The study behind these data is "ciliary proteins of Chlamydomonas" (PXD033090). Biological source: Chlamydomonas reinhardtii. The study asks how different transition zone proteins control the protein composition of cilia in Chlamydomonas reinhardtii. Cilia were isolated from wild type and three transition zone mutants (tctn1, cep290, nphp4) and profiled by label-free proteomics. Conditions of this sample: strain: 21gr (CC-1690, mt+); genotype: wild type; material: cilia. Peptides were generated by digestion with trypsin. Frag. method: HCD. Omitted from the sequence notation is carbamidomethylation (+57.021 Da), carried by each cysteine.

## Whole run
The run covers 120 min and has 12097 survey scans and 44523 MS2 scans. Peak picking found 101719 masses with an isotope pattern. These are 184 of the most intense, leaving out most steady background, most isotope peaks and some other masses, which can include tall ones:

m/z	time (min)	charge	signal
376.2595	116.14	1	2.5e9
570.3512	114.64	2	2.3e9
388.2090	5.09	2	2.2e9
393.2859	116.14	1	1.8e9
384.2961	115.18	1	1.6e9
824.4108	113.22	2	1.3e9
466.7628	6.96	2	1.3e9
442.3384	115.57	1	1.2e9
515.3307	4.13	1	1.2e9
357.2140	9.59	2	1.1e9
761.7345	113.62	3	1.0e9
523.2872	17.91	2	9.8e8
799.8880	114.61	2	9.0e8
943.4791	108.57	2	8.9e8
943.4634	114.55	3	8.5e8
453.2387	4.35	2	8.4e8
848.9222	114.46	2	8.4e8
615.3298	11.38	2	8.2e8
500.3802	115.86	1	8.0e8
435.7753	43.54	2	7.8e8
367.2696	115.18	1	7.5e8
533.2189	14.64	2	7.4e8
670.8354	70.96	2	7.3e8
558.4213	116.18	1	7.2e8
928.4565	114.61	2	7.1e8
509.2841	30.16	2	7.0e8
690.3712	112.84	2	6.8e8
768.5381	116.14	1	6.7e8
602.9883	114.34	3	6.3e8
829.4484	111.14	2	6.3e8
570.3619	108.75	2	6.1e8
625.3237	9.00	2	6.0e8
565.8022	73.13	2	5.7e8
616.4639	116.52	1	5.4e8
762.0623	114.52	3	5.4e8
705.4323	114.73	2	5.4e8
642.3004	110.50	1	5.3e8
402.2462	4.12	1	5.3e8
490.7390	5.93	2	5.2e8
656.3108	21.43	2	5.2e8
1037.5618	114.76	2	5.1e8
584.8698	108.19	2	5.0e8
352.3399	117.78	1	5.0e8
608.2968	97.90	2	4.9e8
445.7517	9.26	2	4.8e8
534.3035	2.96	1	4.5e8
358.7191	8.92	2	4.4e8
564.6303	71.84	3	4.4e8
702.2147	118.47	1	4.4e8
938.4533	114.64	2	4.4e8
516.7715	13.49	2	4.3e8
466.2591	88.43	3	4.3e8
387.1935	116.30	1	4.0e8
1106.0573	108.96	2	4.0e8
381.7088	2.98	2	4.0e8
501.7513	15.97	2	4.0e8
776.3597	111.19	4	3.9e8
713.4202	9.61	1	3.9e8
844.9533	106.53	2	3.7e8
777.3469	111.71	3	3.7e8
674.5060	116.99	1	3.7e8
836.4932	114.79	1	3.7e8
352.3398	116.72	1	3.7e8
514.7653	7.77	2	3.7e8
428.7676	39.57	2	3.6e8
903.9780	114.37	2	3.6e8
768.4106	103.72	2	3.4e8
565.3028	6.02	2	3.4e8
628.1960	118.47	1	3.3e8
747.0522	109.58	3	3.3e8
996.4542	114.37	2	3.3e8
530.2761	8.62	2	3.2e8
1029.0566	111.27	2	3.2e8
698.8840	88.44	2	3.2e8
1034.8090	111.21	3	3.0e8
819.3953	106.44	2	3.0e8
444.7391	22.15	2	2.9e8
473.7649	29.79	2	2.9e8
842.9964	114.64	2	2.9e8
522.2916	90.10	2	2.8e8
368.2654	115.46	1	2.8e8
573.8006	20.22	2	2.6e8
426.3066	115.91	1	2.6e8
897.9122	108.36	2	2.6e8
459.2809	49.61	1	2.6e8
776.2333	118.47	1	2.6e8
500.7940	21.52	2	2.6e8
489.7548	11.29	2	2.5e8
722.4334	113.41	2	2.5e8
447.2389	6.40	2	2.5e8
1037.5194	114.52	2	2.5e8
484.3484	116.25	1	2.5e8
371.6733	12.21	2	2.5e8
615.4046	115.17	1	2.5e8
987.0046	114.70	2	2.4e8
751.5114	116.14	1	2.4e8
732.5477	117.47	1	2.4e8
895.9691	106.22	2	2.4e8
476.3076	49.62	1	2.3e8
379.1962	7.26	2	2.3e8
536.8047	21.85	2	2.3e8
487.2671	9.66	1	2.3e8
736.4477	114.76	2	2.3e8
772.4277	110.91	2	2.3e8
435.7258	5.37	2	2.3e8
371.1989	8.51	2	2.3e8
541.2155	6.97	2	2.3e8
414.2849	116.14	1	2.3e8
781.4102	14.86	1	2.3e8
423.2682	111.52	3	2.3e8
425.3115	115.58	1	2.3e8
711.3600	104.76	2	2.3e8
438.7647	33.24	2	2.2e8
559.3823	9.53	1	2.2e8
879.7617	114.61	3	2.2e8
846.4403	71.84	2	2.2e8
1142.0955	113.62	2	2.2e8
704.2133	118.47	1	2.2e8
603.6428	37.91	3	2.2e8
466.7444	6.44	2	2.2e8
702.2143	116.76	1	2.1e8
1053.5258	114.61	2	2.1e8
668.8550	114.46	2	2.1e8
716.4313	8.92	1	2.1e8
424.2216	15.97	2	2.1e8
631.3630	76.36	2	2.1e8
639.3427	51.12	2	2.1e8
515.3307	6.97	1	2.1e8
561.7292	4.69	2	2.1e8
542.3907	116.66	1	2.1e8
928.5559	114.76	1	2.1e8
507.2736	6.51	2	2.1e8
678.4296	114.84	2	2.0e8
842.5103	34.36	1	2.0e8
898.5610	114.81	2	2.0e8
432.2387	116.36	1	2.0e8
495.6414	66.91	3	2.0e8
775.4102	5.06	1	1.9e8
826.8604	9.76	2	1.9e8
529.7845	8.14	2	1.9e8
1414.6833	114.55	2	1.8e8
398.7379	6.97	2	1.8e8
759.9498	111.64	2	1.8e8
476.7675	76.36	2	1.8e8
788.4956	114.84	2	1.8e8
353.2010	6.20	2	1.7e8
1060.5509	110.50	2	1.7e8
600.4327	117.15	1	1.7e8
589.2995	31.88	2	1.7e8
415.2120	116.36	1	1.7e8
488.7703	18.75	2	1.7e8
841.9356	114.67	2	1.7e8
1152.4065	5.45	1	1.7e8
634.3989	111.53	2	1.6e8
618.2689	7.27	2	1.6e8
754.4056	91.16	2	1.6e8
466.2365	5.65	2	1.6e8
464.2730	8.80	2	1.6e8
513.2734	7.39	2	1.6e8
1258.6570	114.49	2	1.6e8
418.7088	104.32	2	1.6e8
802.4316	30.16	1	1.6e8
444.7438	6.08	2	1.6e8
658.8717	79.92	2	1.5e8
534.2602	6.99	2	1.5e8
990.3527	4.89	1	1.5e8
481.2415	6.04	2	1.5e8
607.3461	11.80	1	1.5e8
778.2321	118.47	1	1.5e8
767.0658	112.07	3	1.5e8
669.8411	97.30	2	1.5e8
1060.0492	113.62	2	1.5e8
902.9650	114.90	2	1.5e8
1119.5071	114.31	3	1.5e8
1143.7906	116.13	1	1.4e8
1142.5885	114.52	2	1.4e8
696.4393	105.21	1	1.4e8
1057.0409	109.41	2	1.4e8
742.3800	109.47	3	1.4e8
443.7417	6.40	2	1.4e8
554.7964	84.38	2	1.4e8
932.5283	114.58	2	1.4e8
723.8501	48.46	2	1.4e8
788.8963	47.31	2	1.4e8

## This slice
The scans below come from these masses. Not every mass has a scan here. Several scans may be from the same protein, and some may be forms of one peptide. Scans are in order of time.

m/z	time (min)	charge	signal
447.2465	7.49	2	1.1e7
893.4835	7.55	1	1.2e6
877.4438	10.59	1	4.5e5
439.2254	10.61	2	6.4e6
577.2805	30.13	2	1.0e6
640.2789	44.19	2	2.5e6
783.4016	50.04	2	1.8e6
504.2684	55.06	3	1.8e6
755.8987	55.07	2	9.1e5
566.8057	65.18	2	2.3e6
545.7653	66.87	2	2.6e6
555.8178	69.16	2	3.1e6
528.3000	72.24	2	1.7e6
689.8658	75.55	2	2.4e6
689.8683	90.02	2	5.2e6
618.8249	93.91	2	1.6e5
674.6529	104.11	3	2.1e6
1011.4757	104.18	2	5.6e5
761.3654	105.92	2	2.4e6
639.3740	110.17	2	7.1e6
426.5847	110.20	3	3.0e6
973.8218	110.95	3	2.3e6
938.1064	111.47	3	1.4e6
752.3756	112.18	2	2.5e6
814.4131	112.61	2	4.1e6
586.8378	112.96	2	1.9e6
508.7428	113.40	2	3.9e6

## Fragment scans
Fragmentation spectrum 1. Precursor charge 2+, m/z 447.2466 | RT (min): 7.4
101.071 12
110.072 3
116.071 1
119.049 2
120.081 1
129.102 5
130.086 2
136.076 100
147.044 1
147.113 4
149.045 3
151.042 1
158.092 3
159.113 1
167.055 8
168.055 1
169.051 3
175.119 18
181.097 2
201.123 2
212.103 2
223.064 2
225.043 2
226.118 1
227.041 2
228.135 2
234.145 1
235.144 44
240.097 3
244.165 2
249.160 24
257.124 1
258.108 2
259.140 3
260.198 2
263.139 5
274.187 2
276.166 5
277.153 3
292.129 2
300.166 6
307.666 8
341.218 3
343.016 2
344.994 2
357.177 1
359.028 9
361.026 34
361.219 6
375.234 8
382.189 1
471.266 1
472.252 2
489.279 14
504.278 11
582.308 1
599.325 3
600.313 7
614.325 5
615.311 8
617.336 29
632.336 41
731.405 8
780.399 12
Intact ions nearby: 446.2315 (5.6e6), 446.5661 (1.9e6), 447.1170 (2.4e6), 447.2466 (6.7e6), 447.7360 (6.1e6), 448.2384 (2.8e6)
Annotated peaks: 175.119: y1+; 274.187: y2+; 361.219: y3+; 489.279: y4+; 617.336: y5+; 780.399: y6+; 277.153: b2+; 158.092: y1-NH3+; 471.266: y4-H2O+; 472.252: y4-NH3+; 599.325: y5-H2O+; 600.313: y5-NH3+; 300.166: y5-H2O++; 382.189: y6-NH3++; 249.160: a2+; 257.124: QQ internal; 292.129: YQ internal; 101.071: immonium Q; 136.076: immonium Y
Interpretation: LYQQSVR (firm, 99%)
Probable second peptide in the scan: YVQEVTR [z=2] - 263.139: b2+; 276.166: y2+; 375.234: y3+; 504.278: y4+; 632.336: y5+; 731.405: y6+

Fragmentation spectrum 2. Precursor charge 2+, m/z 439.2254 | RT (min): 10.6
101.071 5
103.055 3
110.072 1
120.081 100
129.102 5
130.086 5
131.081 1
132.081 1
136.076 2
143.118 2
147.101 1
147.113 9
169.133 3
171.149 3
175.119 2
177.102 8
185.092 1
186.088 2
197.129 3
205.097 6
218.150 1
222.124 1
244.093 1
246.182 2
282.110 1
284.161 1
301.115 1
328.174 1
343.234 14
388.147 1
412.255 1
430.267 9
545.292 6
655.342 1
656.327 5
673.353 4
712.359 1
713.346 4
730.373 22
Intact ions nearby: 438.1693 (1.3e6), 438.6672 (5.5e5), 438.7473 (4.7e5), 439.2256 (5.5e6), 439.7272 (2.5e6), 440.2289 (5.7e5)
Annotated peaks: 147.113: y1+; 246.182: y2+; 343.234: y3+; 430.267: y4+; 545.292: y5+; 673.353: y6+; 730.373: y7+; 205.097: b2+; 129.102: y1-H2O+; 130.086: y1-NH3+; 412.255: y4-H2O+; 655.342: y6-H2O+; 656.327: y6-NH3+; 328.174: y6-H2O++; 712.359: y7-H2O+; 713.346: y7-NH3+; 177.102: a2+; 169.133: PV-CO internal; 185.092: SP internal; 186.088: GQ internal; 197.129: PV internal; 244.093: QD internal; 284.161: SPV internal; 301.115: GQD internal; 388.147: GQDS internal; 101.071: immonium Q; 120.081: immonium F
Interpretation: FGQDSPVK (firm, 99%)

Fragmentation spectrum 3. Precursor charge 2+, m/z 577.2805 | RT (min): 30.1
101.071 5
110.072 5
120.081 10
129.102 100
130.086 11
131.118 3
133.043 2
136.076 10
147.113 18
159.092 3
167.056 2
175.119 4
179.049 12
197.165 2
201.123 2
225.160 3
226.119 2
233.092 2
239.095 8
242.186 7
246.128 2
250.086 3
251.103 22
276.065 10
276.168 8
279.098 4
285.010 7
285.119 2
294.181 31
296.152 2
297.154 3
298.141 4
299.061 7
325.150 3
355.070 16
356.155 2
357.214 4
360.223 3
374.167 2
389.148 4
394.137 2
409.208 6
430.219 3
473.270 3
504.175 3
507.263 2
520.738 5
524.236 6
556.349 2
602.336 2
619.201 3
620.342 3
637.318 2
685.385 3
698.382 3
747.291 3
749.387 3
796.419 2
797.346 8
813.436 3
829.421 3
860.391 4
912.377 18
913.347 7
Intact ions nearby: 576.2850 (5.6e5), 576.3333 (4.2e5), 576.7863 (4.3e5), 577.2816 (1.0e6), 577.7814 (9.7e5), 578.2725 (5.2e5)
Annotated peaks: 147.113: y1+; 294.181: y2+; 409.208: y3+; 524.236: y4+; 637.318: y5+; 797.346: y6+; 912.377: y7+; 520.738: y8++; 242.186: b2+; 357.214: b3+; 860.391: b7+; 129.102: y1-H2O+; 130.086: y1-NH3+; 225.160: b2-NH3+; 389.148: DCI internal; 504.175: DCID internal; 120.081: immonium F; 133.043: immonium C(cam)
Interpretation: LKDCIDDFK (firm, 99%)

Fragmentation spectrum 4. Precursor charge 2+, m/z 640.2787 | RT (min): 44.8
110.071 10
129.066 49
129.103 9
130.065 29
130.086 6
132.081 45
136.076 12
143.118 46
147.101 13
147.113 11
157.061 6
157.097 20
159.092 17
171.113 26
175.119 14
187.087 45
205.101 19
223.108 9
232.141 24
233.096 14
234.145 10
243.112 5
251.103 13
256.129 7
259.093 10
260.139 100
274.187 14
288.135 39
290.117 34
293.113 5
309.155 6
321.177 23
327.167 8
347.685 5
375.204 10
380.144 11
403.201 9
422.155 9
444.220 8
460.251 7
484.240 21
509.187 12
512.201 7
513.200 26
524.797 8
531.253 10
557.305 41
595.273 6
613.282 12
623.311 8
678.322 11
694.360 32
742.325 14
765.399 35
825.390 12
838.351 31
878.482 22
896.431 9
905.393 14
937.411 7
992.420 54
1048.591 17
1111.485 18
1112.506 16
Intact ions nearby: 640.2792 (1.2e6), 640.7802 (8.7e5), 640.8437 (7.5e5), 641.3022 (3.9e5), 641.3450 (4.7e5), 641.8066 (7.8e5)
Annotated peaks: 147.113: y1+; 234.145: y2+; 321.177: y3+; 484.240: y4+; 613.282: y5+; 742.325: y6+; 905.393: y7+; 992.420: y8+; 288.135: b2+; 129.103: y1-H2O+; 130.086: y1-NH3+; 595.273: y5-H2O+; 260.139: a2+; 380.144: SYE internal; 422.155: YEE internal; 509.187: SYEE internal; 136.076: immonium Y; 159.092: immonium W
Interpretation: TWSYEEYSSK (firm, 99%)
Probable second peptide in the scan: TMGLIAHPGEVR [z=2] - 175.119: y1+; 233.096: b2+; 274.187: y2+; 290.117: b3+; 403.201: b4+; 460.251: y4+; 557.305: y5+; 694.360: y6+; 765.399: y7+; 878.482: y8+; 1048.591: y10+

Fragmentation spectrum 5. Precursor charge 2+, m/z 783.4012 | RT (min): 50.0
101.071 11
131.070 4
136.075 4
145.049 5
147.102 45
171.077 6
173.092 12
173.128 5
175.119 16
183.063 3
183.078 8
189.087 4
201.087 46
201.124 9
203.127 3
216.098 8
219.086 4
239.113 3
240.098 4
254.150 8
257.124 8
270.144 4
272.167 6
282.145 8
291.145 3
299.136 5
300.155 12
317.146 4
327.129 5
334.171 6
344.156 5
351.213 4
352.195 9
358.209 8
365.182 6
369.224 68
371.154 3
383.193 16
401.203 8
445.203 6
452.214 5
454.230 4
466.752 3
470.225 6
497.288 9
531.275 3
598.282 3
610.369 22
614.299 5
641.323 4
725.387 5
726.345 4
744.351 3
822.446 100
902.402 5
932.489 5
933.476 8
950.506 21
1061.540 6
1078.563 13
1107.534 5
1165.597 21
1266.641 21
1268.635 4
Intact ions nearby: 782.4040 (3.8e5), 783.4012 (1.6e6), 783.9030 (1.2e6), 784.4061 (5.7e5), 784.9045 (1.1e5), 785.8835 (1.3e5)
Annotated peaks: 175.119: y1+; 369.224: y3+; 497.288: y4+; 610.369: y5+; 725.387: y6+; 822.446: y7+; 950.506: y8+; 1078.563: y9+; 1165.597: y10+; 1266.641: y11+; 201.087: b2+; 300.155: b3+; 401.203: b4+; 744.351: b7+; 351.213: y3-H2O+; 352.195: y3-NH3+; 932.489: y8-H2O+; 933.476: y8-NH3+; 466.752: y8-H2O++; 1061.540: y9-NH3+; 531.275: y9-NH3++; 183.078: b2-H2O+; 282.145: b3-H2O+; 383.193: b4-H2O+; 470.225: b5-H2O+; 598.282: b6-H2O+; 726.345: b7-H2O+; 173.092: a2+; 171.077: TS-H2O internal; 173.128: VT-CO internal; 189.087: TS internal; 201.124: VT internal; 216.098: SQ internal; 257.124: QQ internal; 299.136: TSQ-H2O internal; 317.146: TSQ internal; 344.156: SQQ internal; 445.203: TSQQ internal; 454.230: QPDL internal; 101.071: immonium Q
Interpretation: EAVTSQQPDLQPPR (firm, 99%)

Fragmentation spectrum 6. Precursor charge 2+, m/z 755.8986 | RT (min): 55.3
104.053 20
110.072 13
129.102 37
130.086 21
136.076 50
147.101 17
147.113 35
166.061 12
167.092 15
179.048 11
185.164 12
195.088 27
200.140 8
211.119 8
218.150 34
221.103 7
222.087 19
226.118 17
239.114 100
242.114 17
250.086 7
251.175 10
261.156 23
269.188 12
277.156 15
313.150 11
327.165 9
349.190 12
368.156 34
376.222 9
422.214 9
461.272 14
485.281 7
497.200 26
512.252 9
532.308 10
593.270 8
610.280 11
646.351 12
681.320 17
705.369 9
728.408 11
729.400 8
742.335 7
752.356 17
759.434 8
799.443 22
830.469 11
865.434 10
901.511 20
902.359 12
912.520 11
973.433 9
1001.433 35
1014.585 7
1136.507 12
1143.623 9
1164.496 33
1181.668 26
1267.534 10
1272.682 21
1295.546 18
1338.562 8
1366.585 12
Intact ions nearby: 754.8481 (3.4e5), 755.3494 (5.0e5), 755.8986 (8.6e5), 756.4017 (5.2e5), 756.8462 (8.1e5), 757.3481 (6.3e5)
Annotated peaks: 147.113: y1+; 261.156: y2+; 461.272: y4+; 532.308: y5+; 646.351: y6+; 759.434: y7+; 830.469: y8+; 901.511: y9+; 1014.585: y10+; 1143.623: y11+; 1272.682: y12+; 705.369: y13++; 239.114: b2+; 368.156: b3+; 497.200: b4+; 610.280: b5+; 681.320: b6+; 752.356: b7+; 865.434: b8+; 129.102: y1-H2O+; 130.086: y1-NH3+; 221.103: b2-H2O+; 211.119: a2+; 110.072: immonium H
Interpretation: THEELAAINASLNK (firm, 99%)

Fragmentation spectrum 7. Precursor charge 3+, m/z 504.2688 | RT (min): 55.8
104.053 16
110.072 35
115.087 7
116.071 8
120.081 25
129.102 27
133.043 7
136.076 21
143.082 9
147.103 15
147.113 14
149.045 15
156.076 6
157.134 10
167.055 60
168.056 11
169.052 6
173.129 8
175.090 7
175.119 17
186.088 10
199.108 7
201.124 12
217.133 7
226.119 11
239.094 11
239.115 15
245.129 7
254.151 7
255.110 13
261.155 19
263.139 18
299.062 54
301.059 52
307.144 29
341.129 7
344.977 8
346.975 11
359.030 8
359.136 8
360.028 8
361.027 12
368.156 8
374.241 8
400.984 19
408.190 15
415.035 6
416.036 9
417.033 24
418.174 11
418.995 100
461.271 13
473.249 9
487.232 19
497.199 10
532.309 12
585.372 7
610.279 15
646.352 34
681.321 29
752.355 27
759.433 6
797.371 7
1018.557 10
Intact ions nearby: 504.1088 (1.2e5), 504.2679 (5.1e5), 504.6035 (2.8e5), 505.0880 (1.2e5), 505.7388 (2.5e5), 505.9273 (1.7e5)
The same neutral mass as scan 6, in a different charge state. Shared peaks include scan 6's b6+, b7+, y1+, y2+, y4+, y5+, y6+ and y7+.
Annotated peaks: 147.113: y1+; 261.155: y2+; 374.241: y3+; 461.271: y4+; 532.309: y5+; 646.352: y6+; 759.433: y7+; 239.115: b2+; 368.156: b3+; 497.199: b4+; 610.279: b5+; 681.321: b6+; 752.355: b7+; 129.102: y1-H2O+; 110.072: immonium H
Interpretation: THEELAAINASLNK (firm, 99%)

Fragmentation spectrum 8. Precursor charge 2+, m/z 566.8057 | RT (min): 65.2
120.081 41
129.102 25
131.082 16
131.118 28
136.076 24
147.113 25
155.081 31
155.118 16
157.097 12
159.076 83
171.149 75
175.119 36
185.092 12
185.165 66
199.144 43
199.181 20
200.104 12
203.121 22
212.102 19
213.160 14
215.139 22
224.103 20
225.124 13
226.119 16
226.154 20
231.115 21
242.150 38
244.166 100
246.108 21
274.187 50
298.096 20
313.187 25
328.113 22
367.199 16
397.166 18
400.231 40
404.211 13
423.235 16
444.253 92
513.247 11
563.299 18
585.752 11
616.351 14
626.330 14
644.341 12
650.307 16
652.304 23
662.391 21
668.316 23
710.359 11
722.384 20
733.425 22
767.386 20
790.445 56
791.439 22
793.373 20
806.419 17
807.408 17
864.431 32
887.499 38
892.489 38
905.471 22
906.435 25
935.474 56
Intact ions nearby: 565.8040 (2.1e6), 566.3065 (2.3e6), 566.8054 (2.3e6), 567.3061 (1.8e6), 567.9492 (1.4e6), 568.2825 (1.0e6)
Annotated peaks: 147.113: y1+; 244.166: y2+; 662.391: y6+; 733.425: y7+; 790.445: y8+; 887.499: y9+; 444.253: y9++; 159.076: b2+; 246.108: b3+; 129.102: y1-H2O+; 226.154: y2-H2O+; 131.082: a2+; 226.119: PGA internal; 120.081: immonium F
Interpretation: TGSPGAGFTLPK (firm, 99%)

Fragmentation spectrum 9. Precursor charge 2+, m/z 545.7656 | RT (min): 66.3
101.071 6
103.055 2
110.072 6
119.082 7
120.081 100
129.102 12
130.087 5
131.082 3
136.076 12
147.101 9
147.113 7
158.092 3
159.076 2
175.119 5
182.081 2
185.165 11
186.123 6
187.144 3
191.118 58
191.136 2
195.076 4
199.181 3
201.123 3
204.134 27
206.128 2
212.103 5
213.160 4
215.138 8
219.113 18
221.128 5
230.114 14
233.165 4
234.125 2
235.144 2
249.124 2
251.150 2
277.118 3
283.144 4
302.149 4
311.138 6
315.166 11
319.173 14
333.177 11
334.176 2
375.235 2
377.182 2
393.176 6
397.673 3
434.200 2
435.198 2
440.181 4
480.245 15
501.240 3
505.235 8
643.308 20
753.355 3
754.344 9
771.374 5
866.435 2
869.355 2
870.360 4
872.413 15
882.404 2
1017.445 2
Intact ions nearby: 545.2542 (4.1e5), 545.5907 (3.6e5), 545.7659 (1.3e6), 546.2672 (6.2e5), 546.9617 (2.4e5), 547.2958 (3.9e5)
Annotated peaks: 147.113: y1+; 204.134: y2+; 333.177: y3+; 480.245: y4+; 643.308: y5+; 771.374: y6+; 872.413: y7+; 219.113: b2+; 129.102: y1-H2O+; 130.087: y1-NH3+; 186.123: y2-H2O+; 315.166: y3-H2O+; 753.355: y6-H2O+; 754.344: y6-NH3+; 377.182: y6-H2O++; 501.240: y8-H2O++; 302.149: b3-H2O+; 870.360: b7-NH3+; 191.118: a2+; 212.103: TQ-H2O internal; 221.128: FT-CO internal; 230.114: TQ internal; 249.124: FT internal; 277.118: FE internal; 283.144: YF-CO internal; 311.138: YF internal; 393.176: TQY internal; 440.181: YFE internal; 101.071: immonium Q; 120.081: immonium F; 136.076: immonium Y
Interpretation: AFTQYFEGK (firm, 99%)

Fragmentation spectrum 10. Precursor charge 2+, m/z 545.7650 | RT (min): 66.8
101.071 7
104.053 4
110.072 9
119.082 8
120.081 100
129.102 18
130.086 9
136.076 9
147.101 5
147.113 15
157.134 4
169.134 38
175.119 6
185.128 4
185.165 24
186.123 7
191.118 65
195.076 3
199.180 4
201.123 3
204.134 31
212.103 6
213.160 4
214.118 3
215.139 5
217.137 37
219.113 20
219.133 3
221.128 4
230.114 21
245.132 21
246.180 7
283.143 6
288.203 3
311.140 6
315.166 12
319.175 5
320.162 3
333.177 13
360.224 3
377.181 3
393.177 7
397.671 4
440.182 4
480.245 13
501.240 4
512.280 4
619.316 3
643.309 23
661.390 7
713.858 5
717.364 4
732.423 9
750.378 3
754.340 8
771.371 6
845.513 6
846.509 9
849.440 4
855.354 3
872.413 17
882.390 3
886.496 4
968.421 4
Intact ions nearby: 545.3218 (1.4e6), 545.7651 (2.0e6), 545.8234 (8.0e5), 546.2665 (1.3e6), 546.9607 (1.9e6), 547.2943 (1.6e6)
Same precursor as scan 9. Recurring here: that scan's b2+, y1+, y2+, y3+, y4+, y5+, y6+ and y7+.
Annotated peaks: 147.113: y1+; 204.134: y2+; 333.177: y3+; 480.245: y4+; 643.309: y5+; 771.371: y6+; 872.413: y7+; 219.113: b2+; 320.162: b3+; 129.102: y1-H2O+; 130.086: y1-NH3+; 186.123: y2-H2O+; 315.166: y3-H2O+; 754.340: y6-NH3+; 377.181: y6-H2O++; 501.240: y8-H2O++; 191.118: a2+; 212.103: TQ-H2O internal; 230.114: TQ internal; 283.143: YF-CO internal; 311.140: YF internal; 393.177: TQY internal; 440.182: YFE internal; 101.071: immonium Q; 120.081: immonium F; 136.076: immonium Y
Interpretation: AFTQYFEGK (firm, 99%)

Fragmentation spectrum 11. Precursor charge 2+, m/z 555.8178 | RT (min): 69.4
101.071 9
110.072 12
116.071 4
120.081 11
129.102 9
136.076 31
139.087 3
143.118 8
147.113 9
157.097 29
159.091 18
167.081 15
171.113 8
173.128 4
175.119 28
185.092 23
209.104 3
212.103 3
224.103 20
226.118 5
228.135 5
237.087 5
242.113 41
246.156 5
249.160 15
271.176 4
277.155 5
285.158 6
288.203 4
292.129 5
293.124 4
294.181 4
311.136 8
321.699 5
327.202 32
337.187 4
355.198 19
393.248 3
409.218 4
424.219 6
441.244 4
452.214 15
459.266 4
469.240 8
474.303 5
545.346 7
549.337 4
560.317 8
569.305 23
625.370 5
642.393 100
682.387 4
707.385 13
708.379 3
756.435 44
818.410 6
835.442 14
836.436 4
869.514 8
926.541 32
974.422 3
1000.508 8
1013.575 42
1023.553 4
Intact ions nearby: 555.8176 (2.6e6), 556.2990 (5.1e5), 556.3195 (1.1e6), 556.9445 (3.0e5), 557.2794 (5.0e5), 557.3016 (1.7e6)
Annotated peaks: 175.119: y1+; 288.203: y2+; 474.303: y4+; 642.393: y6+; 321.699: y6++; 756.435: y7+; 869.514: y8+; 926.541: y9+; 1013.575: y10+; 185.092: b2+; 242.113: b3+; 355.198: b4+; 469.240: b5+; 271.176: y2-NH3+; 625.370: y6-NH3+; 167.081: b2-H2O+; 224.103: b3-H2O+; 337.187: b4-H2O+; 452.214: b5-NH3+; 157.097: a2+; 327.202: a4+; 441.244: a5+; 143.118: GL-CO internal; 171.113: GL internal; 212.103: NP internal; 228.135: LN internal; 285.158: GLN internal
Interpretation: PSGLNPASVIR (firm, 99%)

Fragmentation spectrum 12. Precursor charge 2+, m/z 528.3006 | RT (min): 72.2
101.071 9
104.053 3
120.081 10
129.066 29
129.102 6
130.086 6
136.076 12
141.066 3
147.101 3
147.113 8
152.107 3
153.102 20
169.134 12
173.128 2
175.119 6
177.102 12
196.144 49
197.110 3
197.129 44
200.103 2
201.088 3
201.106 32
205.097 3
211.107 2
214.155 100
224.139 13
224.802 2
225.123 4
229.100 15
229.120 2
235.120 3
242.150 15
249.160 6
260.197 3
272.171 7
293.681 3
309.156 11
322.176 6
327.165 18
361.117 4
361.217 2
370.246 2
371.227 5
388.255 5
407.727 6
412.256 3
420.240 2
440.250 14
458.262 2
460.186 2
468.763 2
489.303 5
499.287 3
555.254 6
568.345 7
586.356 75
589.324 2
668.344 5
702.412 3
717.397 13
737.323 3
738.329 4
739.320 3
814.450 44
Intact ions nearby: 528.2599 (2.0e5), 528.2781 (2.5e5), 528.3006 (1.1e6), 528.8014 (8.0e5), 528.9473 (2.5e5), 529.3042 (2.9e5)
Annotated peaks: 147.113: y1+; 260.197: y2+; 388.255: y3+; 489.303: y4+; 586.356: y5+; 293.681: y5++; 717.397: y6+; 814.450: y7+; 407.727: y7++; 242.150: b2+; 668.344: b6+; 129.102: y1-H2O+; 130.086: y1-NH3+; 370.246: y3-H2O+; 371.227: y3-NH3+; 568.345: y5-H2O+; 224.139: b2-H2O+; 225.123: b2-NH3+; 322.176: b3-NH3+; 101.071: a1+; 214.155: a2+; 201.106: PM-CO internal; 229.100: PM internal; 309.156: PTQ-H2O internal; 327.165: PTQ internal; 440.250: PTQL internal; 104.053: immonium M
Interpretation: QIPMPTQLK (firm, 99%)

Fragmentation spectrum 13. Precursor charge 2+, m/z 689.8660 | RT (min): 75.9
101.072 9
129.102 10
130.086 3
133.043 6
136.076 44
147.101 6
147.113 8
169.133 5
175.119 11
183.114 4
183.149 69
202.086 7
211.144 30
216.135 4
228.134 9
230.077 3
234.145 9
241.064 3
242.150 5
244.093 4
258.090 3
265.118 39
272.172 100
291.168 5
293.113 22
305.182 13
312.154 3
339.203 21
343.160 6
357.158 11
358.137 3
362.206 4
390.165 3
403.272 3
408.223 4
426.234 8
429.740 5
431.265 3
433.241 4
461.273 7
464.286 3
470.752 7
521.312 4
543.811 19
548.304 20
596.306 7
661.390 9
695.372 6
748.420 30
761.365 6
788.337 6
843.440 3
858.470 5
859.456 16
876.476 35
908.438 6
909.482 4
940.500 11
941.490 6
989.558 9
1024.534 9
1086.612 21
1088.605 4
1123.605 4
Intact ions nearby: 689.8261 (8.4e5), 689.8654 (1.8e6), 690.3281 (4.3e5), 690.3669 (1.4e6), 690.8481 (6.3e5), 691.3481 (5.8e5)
Annotated peaks: 147.113: y1+; 234.145: y2+; 305.182: y3+; 461.273: y5+; 548.304: y6+; 661.390: y7+; 748.420: y8+; 876.476: y9+; 989.558: y10+; 1086.612: y11+; 543.811: y11++; 293.113: b2+; 390.165: b3+; 129.102: y1-H2O+; 130.086: y1-NH3+; 216.135: y2-H2O+; 858.470: y9-H2O+; 859.456: y9-NH3+; 429.740: y9-H2O++; 265.118: a2+; 183.149: PI-CO internal; 211.144: PI internal; 228.134: GVA internal; 242.150: IQ internal; 339.203: PIQ internal; 426.234: PIQS internal; 101.072: immonium Q; 136.076: immonium Y
Interpretation: YEPIQSISGVASK (firm, 99%)

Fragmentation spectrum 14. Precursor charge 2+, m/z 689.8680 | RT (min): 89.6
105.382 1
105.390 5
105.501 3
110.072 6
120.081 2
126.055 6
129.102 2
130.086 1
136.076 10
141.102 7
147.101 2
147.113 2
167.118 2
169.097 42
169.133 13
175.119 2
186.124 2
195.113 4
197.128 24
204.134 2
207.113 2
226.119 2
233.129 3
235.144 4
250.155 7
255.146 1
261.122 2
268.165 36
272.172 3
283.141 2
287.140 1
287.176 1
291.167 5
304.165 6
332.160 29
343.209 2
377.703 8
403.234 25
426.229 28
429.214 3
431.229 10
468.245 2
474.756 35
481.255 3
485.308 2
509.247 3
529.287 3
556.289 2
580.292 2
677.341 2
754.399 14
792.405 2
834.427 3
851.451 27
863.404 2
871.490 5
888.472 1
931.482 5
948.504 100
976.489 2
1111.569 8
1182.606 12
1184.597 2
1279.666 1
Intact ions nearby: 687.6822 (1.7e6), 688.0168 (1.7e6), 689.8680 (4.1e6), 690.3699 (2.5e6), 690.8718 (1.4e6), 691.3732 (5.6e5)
Annotated peaks: 175.119: y1+; 272.172: y2+; 343.209: y3+; 529.287: y4+; 754.399: y6+; 377.703: y6++; 851.451: y7+; 426.229: y7++; 948.504: y8+; 474.756: y8++; 1111.569: y9+; 556.289: y9++; 1182.606: y10+; 1279.666: y11+; 197.128: b2+; 268.165: b3+; 431.229: b4+; 255.146: y2-NH3+; 834.427: y7-NH3+; 931.482: y8-NH3+; 250.155: b3-H2O+; 169.133: a2+; 403.234: a4+; 141.102: PA-CO internal; 167.118: PP-CO internal; 169.097: PA internal; 195.113: PP internal; 226.119: PQ internal; 233.129: YP-CO internal; 261.122: YP internal; 332.160: PAY internal; 429.214: PAYP internal; 509.247: PPQW internal; 580.292: PPQWA internal; 677.341: PPPQWA internal; 136.076: immonium Y
Interpretation: VPAYPPPQWAPR (good, 90%)

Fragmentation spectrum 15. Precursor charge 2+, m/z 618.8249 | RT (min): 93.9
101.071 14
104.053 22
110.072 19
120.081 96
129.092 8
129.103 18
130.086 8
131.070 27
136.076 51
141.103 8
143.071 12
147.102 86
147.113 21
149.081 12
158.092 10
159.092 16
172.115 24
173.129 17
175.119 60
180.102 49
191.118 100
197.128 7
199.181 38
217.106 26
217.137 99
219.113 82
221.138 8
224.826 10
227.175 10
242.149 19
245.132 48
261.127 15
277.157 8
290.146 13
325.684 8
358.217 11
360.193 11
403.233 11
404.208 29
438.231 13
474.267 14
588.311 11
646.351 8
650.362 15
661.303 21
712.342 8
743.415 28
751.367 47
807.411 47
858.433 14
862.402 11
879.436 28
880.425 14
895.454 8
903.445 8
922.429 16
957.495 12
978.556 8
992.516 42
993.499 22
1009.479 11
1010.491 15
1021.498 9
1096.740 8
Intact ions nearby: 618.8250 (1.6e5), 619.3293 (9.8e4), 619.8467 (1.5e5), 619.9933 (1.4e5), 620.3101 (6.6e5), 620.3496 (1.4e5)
Annotated peaks: 175.119: y1+; 290.146: y2+; 403.233: y3+; 474.267: y4+; 588.311: y5+; 751.367: y6+; 879.436: y7+; 992.516: y8+; 245.132: b2+; 358.217: b3+; 158.092: y1-NH3+; 862.402: y7-NH3+; 217.137: a2+; 101.071: immonium Q; 104.053: immonium M; 136.076: immonium Y
Interpretation: MLLQYNALDR (firm, 99%)

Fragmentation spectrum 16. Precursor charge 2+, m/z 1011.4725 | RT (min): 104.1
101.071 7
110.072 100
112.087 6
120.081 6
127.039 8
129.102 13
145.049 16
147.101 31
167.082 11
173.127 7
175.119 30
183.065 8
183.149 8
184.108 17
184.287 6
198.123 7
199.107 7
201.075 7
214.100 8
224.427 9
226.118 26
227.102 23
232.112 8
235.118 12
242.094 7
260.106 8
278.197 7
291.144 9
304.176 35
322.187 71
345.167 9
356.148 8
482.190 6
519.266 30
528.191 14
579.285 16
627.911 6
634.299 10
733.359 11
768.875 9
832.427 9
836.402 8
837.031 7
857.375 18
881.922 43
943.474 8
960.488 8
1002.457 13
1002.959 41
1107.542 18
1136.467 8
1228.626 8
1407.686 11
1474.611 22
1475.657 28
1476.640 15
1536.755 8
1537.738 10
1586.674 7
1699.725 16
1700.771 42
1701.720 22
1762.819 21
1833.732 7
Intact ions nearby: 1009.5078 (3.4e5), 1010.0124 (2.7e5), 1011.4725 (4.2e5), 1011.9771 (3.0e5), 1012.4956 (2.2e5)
Annotated peaks: 175.119: y1+; 519.266: y4+; 634.299: y5+; 733.359: y6+; 832.427: y7+; 960.488: y8+; 1107.542: y9+; 1407.686: y12+; 1536.755: y13+; 768.875: y13++; 1762.819: y15+; 881.922: y15++; 260.106: b2+; 943.474: y8-NH3+; 242.094: b2-H2O+; 101.071: a1+; 232.112: a2+; 1002.457: precursor-H2O++; 1002.959: precursor-NH3++; 528.191: PEEGD internal; 112.087: immonium R-NH3; 120.081: immonium F
Interpretation: QMPEEGDKFQVVDASWR (firm, 99%)

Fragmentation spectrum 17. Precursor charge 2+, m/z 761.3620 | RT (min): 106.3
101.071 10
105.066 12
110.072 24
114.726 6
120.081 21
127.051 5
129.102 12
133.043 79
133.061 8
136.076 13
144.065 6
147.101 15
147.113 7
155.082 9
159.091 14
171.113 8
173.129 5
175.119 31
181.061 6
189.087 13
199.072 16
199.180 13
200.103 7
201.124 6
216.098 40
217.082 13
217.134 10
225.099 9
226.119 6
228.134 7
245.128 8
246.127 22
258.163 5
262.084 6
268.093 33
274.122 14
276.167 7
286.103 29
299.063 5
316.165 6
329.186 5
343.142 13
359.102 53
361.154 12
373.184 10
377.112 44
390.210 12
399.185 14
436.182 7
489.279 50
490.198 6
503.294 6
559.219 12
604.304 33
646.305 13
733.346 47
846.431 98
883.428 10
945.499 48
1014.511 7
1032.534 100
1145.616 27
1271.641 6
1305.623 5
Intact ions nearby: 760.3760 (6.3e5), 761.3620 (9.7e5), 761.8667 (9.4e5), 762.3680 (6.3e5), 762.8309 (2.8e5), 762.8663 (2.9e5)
Annotated peaks: 175.119: y1+; 276.167: y2+; 390.210: y3+; 489.279: y4+; 604.304: y5+; 733.346: y6+; 846.431: y7+; 945.499: y8+; 1032.534: y9+; 1145.616: y10+; 217.082: b2+; 377.112: b3+; 490.198: b4+; 373.184: y3-NH3+; 199.072: b2-H2O+; 359.102: b3-H2O+; 559.219: b5-H2O+; 189.087: a2+; 173.129: LS-CO internal; 201.124: LS internal; 216.098: NT internal; 246.127: CL-CO internal; 262.084: TC internal; 274.122: CL internal; 343.142: CLS-H2O internal; 361.154: CLS internal; 133.043: immonium C(cam)
Interpretation: DTCLSVLEDVNTR (good, 90%)

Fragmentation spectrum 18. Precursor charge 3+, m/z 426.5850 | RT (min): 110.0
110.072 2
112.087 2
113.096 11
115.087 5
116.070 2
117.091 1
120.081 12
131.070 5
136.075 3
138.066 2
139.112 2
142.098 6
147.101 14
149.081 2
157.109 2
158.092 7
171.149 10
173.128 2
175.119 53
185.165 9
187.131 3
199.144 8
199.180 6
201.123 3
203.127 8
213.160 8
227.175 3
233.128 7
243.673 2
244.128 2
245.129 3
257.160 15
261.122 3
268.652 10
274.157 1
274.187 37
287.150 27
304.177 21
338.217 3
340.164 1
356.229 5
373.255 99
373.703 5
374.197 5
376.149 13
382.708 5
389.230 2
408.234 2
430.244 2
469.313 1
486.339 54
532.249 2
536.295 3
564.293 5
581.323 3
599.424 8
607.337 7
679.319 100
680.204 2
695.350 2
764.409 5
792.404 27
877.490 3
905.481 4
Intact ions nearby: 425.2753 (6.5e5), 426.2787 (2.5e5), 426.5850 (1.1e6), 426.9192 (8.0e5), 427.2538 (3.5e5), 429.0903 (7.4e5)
Annotated peaks: 175.119: y1+; 274.187: y2+; 373.255: y3+; 187.131: y3++; 486.339: y4+; 243.673: y4++; 599.424: y5+; 304.177: b2+; 564.293: b4+; 679.319: b5+; 340.164: b5++; 792.404: b6+; 905.481: b7+; 157.109: y1-H2O+; 158.092: y1-NH3+; 257.160: y2-NH3+; 356.229: y3-NH3+; 469.313: y4-NH3+; 287.150: b2-NH3+; 536.295: a4+; 764.409: a6+; 877.490: a7+; 171.149: VV-CO internal; 185.165: LV-CO internal; 199.144: VV internal; 199.180: LL-CO internal; 213.160: LV internal; 227.175: LL internal; 233.128: PY-CO internal; 261.122: PY internal; 376.149: PYD internal; 532.249: RPYD internal; 112.087: immonium R-NH3; 120.081: immonium F; 136.075: immonium Y
Interpretation: FRPYDLLVVR (firm, 99%)

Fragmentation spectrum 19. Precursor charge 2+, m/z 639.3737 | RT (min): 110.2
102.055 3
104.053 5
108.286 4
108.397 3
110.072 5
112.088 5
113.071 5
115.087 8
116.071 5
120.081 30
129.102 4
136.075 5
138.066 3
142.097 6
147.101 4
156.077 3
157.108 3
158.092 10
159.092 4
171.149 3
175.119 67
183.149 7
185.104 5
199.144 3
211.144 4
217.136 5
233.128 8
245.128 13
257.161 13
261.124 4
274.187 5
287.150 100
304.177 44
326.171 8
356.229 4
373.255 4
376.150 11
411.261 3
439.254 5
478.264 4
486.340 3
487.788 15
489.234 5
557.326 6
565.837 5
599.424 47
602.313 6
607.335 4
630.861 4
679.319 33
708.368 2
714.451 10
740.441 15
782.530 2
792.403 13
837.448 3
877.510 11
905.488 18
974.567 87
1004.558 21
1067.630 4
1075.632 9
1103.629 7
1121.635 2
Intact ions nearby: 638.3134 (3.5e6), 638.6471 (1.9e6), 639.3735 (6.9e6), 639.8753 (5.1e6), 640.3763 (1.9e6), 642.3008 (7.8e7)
Same neutral mass as scan 18, at another charge and at about the same time. Recurring here: that scan's b5+, b6+, b7+, y1+, y2+, y3+, y4+ and y5+.
Annotated peaks: 175.119: y1+; 274.187: y2+; 373.255: y3+; 486.340: y4+; 599.424: y5+; 714.451: y6+; 877.510: y7+; 974.567: y8+; 487.788: y8++; 565.837: y9++; 304.177: b2+; 679.319: b5+; 792.403: b6+; 905.488: b7+; 1004.558: b8+; 1103.629: b9+; 157.108: y1-H2O+; 158.092: y1-NH3+; 257.161: y2-NH3+; 356.229: y3-NH3+; 557.326: y9-NH3++; 287.150: b2-NH3+; 1075.632: a9+; 630.861: precursor-NH3++; 171.149: VV-CO internal; 199.144: VV internal; 233.128: PY-CO internal; 261.124: PY internal; 376.150: PYD internal; 489.234: PYDL internal; 112.088: immonium R-NH3; 120.081: immonium F; 136.075: immonium Y
Interpretation: FRPYDLLVVR (firm, 99%)

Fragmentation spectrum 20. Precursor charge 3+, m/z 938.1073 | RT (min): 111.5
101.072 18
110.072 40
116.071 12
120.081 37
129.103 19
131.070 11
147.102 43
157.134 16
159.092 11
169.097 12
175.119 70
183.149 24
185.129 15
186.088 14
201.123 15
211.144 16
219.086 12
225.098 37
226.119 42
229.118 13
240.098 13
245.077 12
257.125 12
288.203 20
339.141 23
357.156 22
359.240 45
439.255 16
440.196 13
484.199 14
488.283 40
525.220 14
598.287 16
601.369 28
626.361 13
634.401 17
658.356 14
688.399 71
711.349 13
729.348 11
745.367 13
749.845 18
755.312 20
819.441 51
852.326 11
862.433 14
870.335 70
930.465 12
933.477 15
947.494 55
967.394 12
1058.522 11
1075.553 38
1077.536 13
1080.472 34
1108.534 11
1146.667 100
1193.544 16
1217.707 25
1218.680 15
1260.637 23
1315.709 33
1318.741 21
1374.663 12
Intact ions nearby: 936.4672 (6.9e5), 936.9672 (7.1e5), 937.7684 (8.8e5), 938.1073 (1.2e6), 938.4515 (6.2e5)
Annotated peaks: 175.119: y1+; 288.203: y2+; 359.240: y3+; 488.283: y4+; 601.369: y5+; 688.399: y6+; 819.441: y7+; 947.494: y8+; 1075.553: y9+; 1260.637: y11+; 225.098: b2+; 339.141: b3+; 525.220: b4+; 755.312: b6+; 870.335: b7+; 967.394: b8+; 484.199: b8++; 1080.472: b9+; 930.465: y8-NH3+; 1058.522: y9-NH3+; 852.326: b7-H2O+; 157.134: AI-CO internal; 183.149: PI-CO internal; 185.129: AI internal; 186.088: GQ internal; 201.123: SI internal; 211.144: PI internal; 229.118: LD internal; 245.077: ED internal; 257.125: QQ internal; 439.255: DPIL internal; 101.072: immonium Q; 110.072: immonium H; 159.092: immonium W
Interpretation: SHNWTEDPILDENGQQQMSIEAIR at M+1 (good, 95%)

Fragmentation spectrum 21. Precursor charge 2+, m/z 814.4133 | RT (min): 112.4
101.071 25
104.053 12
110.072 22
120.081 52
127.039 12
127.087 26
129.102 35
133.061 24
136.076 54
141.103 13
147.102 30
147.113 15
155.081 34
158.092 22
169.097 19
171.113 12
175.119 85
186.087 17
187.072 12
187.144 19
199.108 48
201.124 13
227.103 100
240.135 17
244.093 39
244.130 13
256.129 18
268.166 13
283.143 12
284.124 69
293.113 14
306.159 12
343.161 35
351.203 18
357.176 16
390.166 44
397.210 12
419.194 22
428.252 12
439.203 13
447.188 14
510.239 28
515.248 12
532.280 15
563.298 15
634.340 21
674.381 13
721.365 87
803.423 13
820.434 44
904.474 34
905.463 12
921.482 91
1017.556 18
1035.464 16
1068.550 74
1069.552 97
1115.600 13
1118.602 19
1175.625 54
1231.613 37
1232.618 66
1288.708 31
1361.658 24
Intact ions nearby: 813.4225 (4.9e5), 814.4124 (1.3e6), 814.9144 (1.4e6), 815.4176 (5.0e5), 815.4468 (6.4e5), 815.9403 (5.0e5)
Annotated peaks: 175.119: y1+; 306.159: y2+; 563.298: y5+; 634.340: y6+; 721.365: y7+; 820.434: y8+; 921.482: y9+; 1068.550: y10+; 1231.613: y11+; 171.113: b2+; 268.166: b3+; 397.210: b4+; 158.092: y1-NH3+; 284.124: GPE internal; 390.166: PEY internal; 447.188: GPEY internal; 104.053: immonium M; 120.081: immonium F; 136.076: immonium Y; 1069.552: y10+ M+1
Interpretation: IGPEYFTVSATGVMR (firm, 99%)

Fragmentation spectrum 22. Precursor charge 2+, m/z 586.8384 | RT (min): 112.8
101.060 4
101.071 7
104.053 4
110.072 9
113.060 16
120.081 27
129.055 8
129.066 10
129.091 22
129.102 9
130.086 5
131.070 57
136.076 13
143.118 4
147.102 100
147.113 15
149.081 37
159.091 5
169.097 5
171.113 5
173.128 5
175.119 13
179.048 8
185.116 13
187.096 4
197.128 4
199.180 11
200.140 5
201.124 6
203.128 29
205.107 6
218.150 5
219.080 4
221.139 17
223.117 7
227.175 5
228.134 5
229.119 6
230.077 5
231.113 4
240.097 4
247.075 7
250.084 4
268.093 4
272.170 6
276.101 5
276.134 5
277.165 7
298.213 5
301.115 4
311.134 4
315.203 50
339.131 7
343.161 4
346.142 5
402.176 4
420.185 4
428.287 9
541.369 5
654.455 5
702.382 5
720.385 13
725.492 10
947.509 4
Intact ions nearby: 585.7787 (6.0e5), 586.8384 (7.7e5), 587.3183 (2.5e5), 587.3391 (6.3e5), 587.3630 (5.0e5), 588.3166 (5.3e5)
Annotated peaks: 147.113: y1+; 218.150: y2+; 315.203: y3+; 428.287: y4+; 541.369: y5+; 654.455: y6+; 725.492: y7+; 129.066: b2+; 301.115: b4+; 129.102: y1-H2O+; 130.086: y1-NH3+; 200.140: y2-H2O+; 201.124: y2-NH3+; 101.071: a2+; 230.077: GDG internal; 276.134: GFA internal; 298.213: ALL internal; 120.081: immonium F
Interpretation: AGDGFALLLPAK (firm, 99%)

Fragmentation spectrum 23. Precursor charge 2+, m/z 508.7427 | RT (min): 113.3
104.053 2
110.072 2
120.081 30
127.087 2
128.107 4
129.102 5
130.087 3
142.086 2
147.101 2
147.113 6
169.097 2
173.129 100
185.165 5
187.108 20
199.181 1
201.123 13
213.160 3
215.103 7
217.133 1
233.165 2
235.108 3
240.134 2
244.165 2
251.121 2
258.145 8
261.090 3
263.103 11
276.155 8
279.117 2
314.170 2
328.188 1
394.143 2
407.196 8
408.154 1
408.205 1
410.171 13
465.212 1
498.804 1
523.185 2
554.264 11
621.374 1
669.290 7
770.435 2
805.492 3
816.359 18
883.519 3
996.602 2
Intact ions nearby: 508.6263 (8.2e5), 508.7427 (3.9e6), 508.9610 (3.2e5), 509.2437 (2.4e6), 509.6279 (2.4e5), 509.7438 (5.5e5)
Annotated peaks: 147.113: y1+; 276.155: y2+; 407.196: y3+; 554.264: y4+; 669.290: y5+; 816.359: y6+; 201.123: b2+; 129.102: y1-H2O+; 130.087: y1-NH3+; 258.145: y2-H2O+; 173.129: a2+; 235.108: FD-CO internal; 251.121: FM-CO internal; 261.090: ME internal; 263.103: FD internal; 279.117: FM internal; 394.143: DFM internal; 410.171: FDF internal; 523.185: DFME internal; 104.053: immonium M; 120.081: immonium F
Interpretation: SLFDFMEK (firm, 99%)
Probable second peptide in the scan: DVVDVLLLRPCPK [z=3] - 215.103: b2+; 244.165: y2+; 314.170: b3+; 770.435: y6+; 883.519: y7+; 996.602: y8+

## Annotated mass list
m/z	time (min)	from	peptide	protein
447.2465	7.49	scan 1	LYQQSVR	AAA+ ATPase domain-containing protein (A0A2K3CUR8)
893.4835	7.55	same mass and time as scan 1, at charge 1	LYQQSVR	AAA+ ATPase domain-containing protein (A0A2K3CUR8)
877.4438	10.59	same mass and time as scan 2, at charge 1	FGQDSPVK	AAA+ ATPase domain-containing protein (A0A2K3CUR8)
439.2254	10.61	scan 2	FGQDSPVK	AAA+ ATPase domain-containing protein (A0A2K3CUR8)
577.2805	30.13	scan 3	LKDCIDDFK	AAA+ ATPase domain-containing protein (A0A2K3CUR8)
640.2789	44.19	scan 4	TWSYEEYSSK	AAA+ ATPase domain-containing protein (A0A2K3CUR8)
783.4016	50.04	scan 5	EAVTSQQPDLQPPR	AAA+ ATPase domain-containing protein (A0A2K3CUR8)
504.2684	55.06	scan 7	THEELAAINASLNK	AAA+ ATPase domain-containing protein (A0A2K3CUR8)
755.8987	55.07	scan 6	THEELAAINASLNK	AAA+ ATPase domain-containing protein (A0A2K3CUR8)
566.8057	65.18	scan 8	TGSPGAGFTLPK	AAA+ ATPase domain-containing protein (A0A2K3CUR8)
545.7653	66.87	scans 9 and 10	AFTQYFEGK	AAA+ ATPase domain-containing protein (A0A2K3CUR8)
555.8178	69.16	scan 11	PSGLNPASVIR	AAA+ ATPase domain-containing protein (A0A2K3CUR8)
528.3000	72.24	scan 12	QIPMPTQLK	AAA+ ATPase domain-containing protein (A0A2K3CUR8)
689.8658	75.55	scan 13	YEPIQSISGVASK	AAA+ ATPase domain-containing protein (A0A2K3CUR8)
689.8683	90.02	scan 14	VPAYPPPQWAPR	non-specific serine/threonine protein kinase (A0A2K3D5H6)
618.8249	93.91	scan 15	MLLQYNALDR	AAA+ ATPase domain-containing protein (A0A2K3CUR8)
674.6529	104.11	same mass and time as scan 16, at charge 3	QMPEEGDKFQVVDASWR	AAA+ ATPase domain-containing protein (A0A2K3CUR8)
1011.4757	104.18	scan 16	QMPEEGDKFQVVDASWR	AAA+ ATPase domain-containing protein (A0A2K3CUR8)
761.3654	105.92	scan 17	DTCLSVLEDVNTR	AAA+ ATPase domain-containing protein (A0A2K3CUR8)
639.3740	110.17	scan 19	FRPYDLLVVR	AAA+ ATPase domain-containing protein (A0A2K3CUR8)
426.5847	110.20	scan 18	FRPYDLLVVR	AAA+ ATPase domain-containing protein (A0A2K3CUR8)
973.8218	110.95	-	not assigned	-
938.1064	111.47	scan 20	SHNWTEDPILDENGQQQMSIEAIR at M+1	AAA+ ATPase domain-containing protein (A0A2K3CUR8)
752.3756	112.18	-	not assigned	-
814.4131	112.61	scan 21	IGPEYFTVSATGVMR	AAA+ ATPase domain-containing protein (A0A2K3CUR8)
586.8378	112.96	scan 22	AGDGFALLLPAK	PSBP
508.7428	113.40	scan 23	SLFDFMEK	AAA+ ATPase domain-containing protein (A0A2K3CUR8)

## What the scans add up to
- Scans 1, 2, 3, 4, 5, 6, 7, 8, 9, 10, 11, 12, 13, 15, 16, 17, 18, 19, 20, 21 and 23: 18 peptides of AAA+ ATPase domain-containing protein (CHLRE_16g685450v5, A0A2K3CUR8). These scans cover residues 33-44, 47-55, 97-110, 173-180, 193-202, 206-220, 362-368, 510-529, 571-580, 645-657, 756-769, 836-867, 893-901, 947-969 and 1074-1090 of its 4209 residues.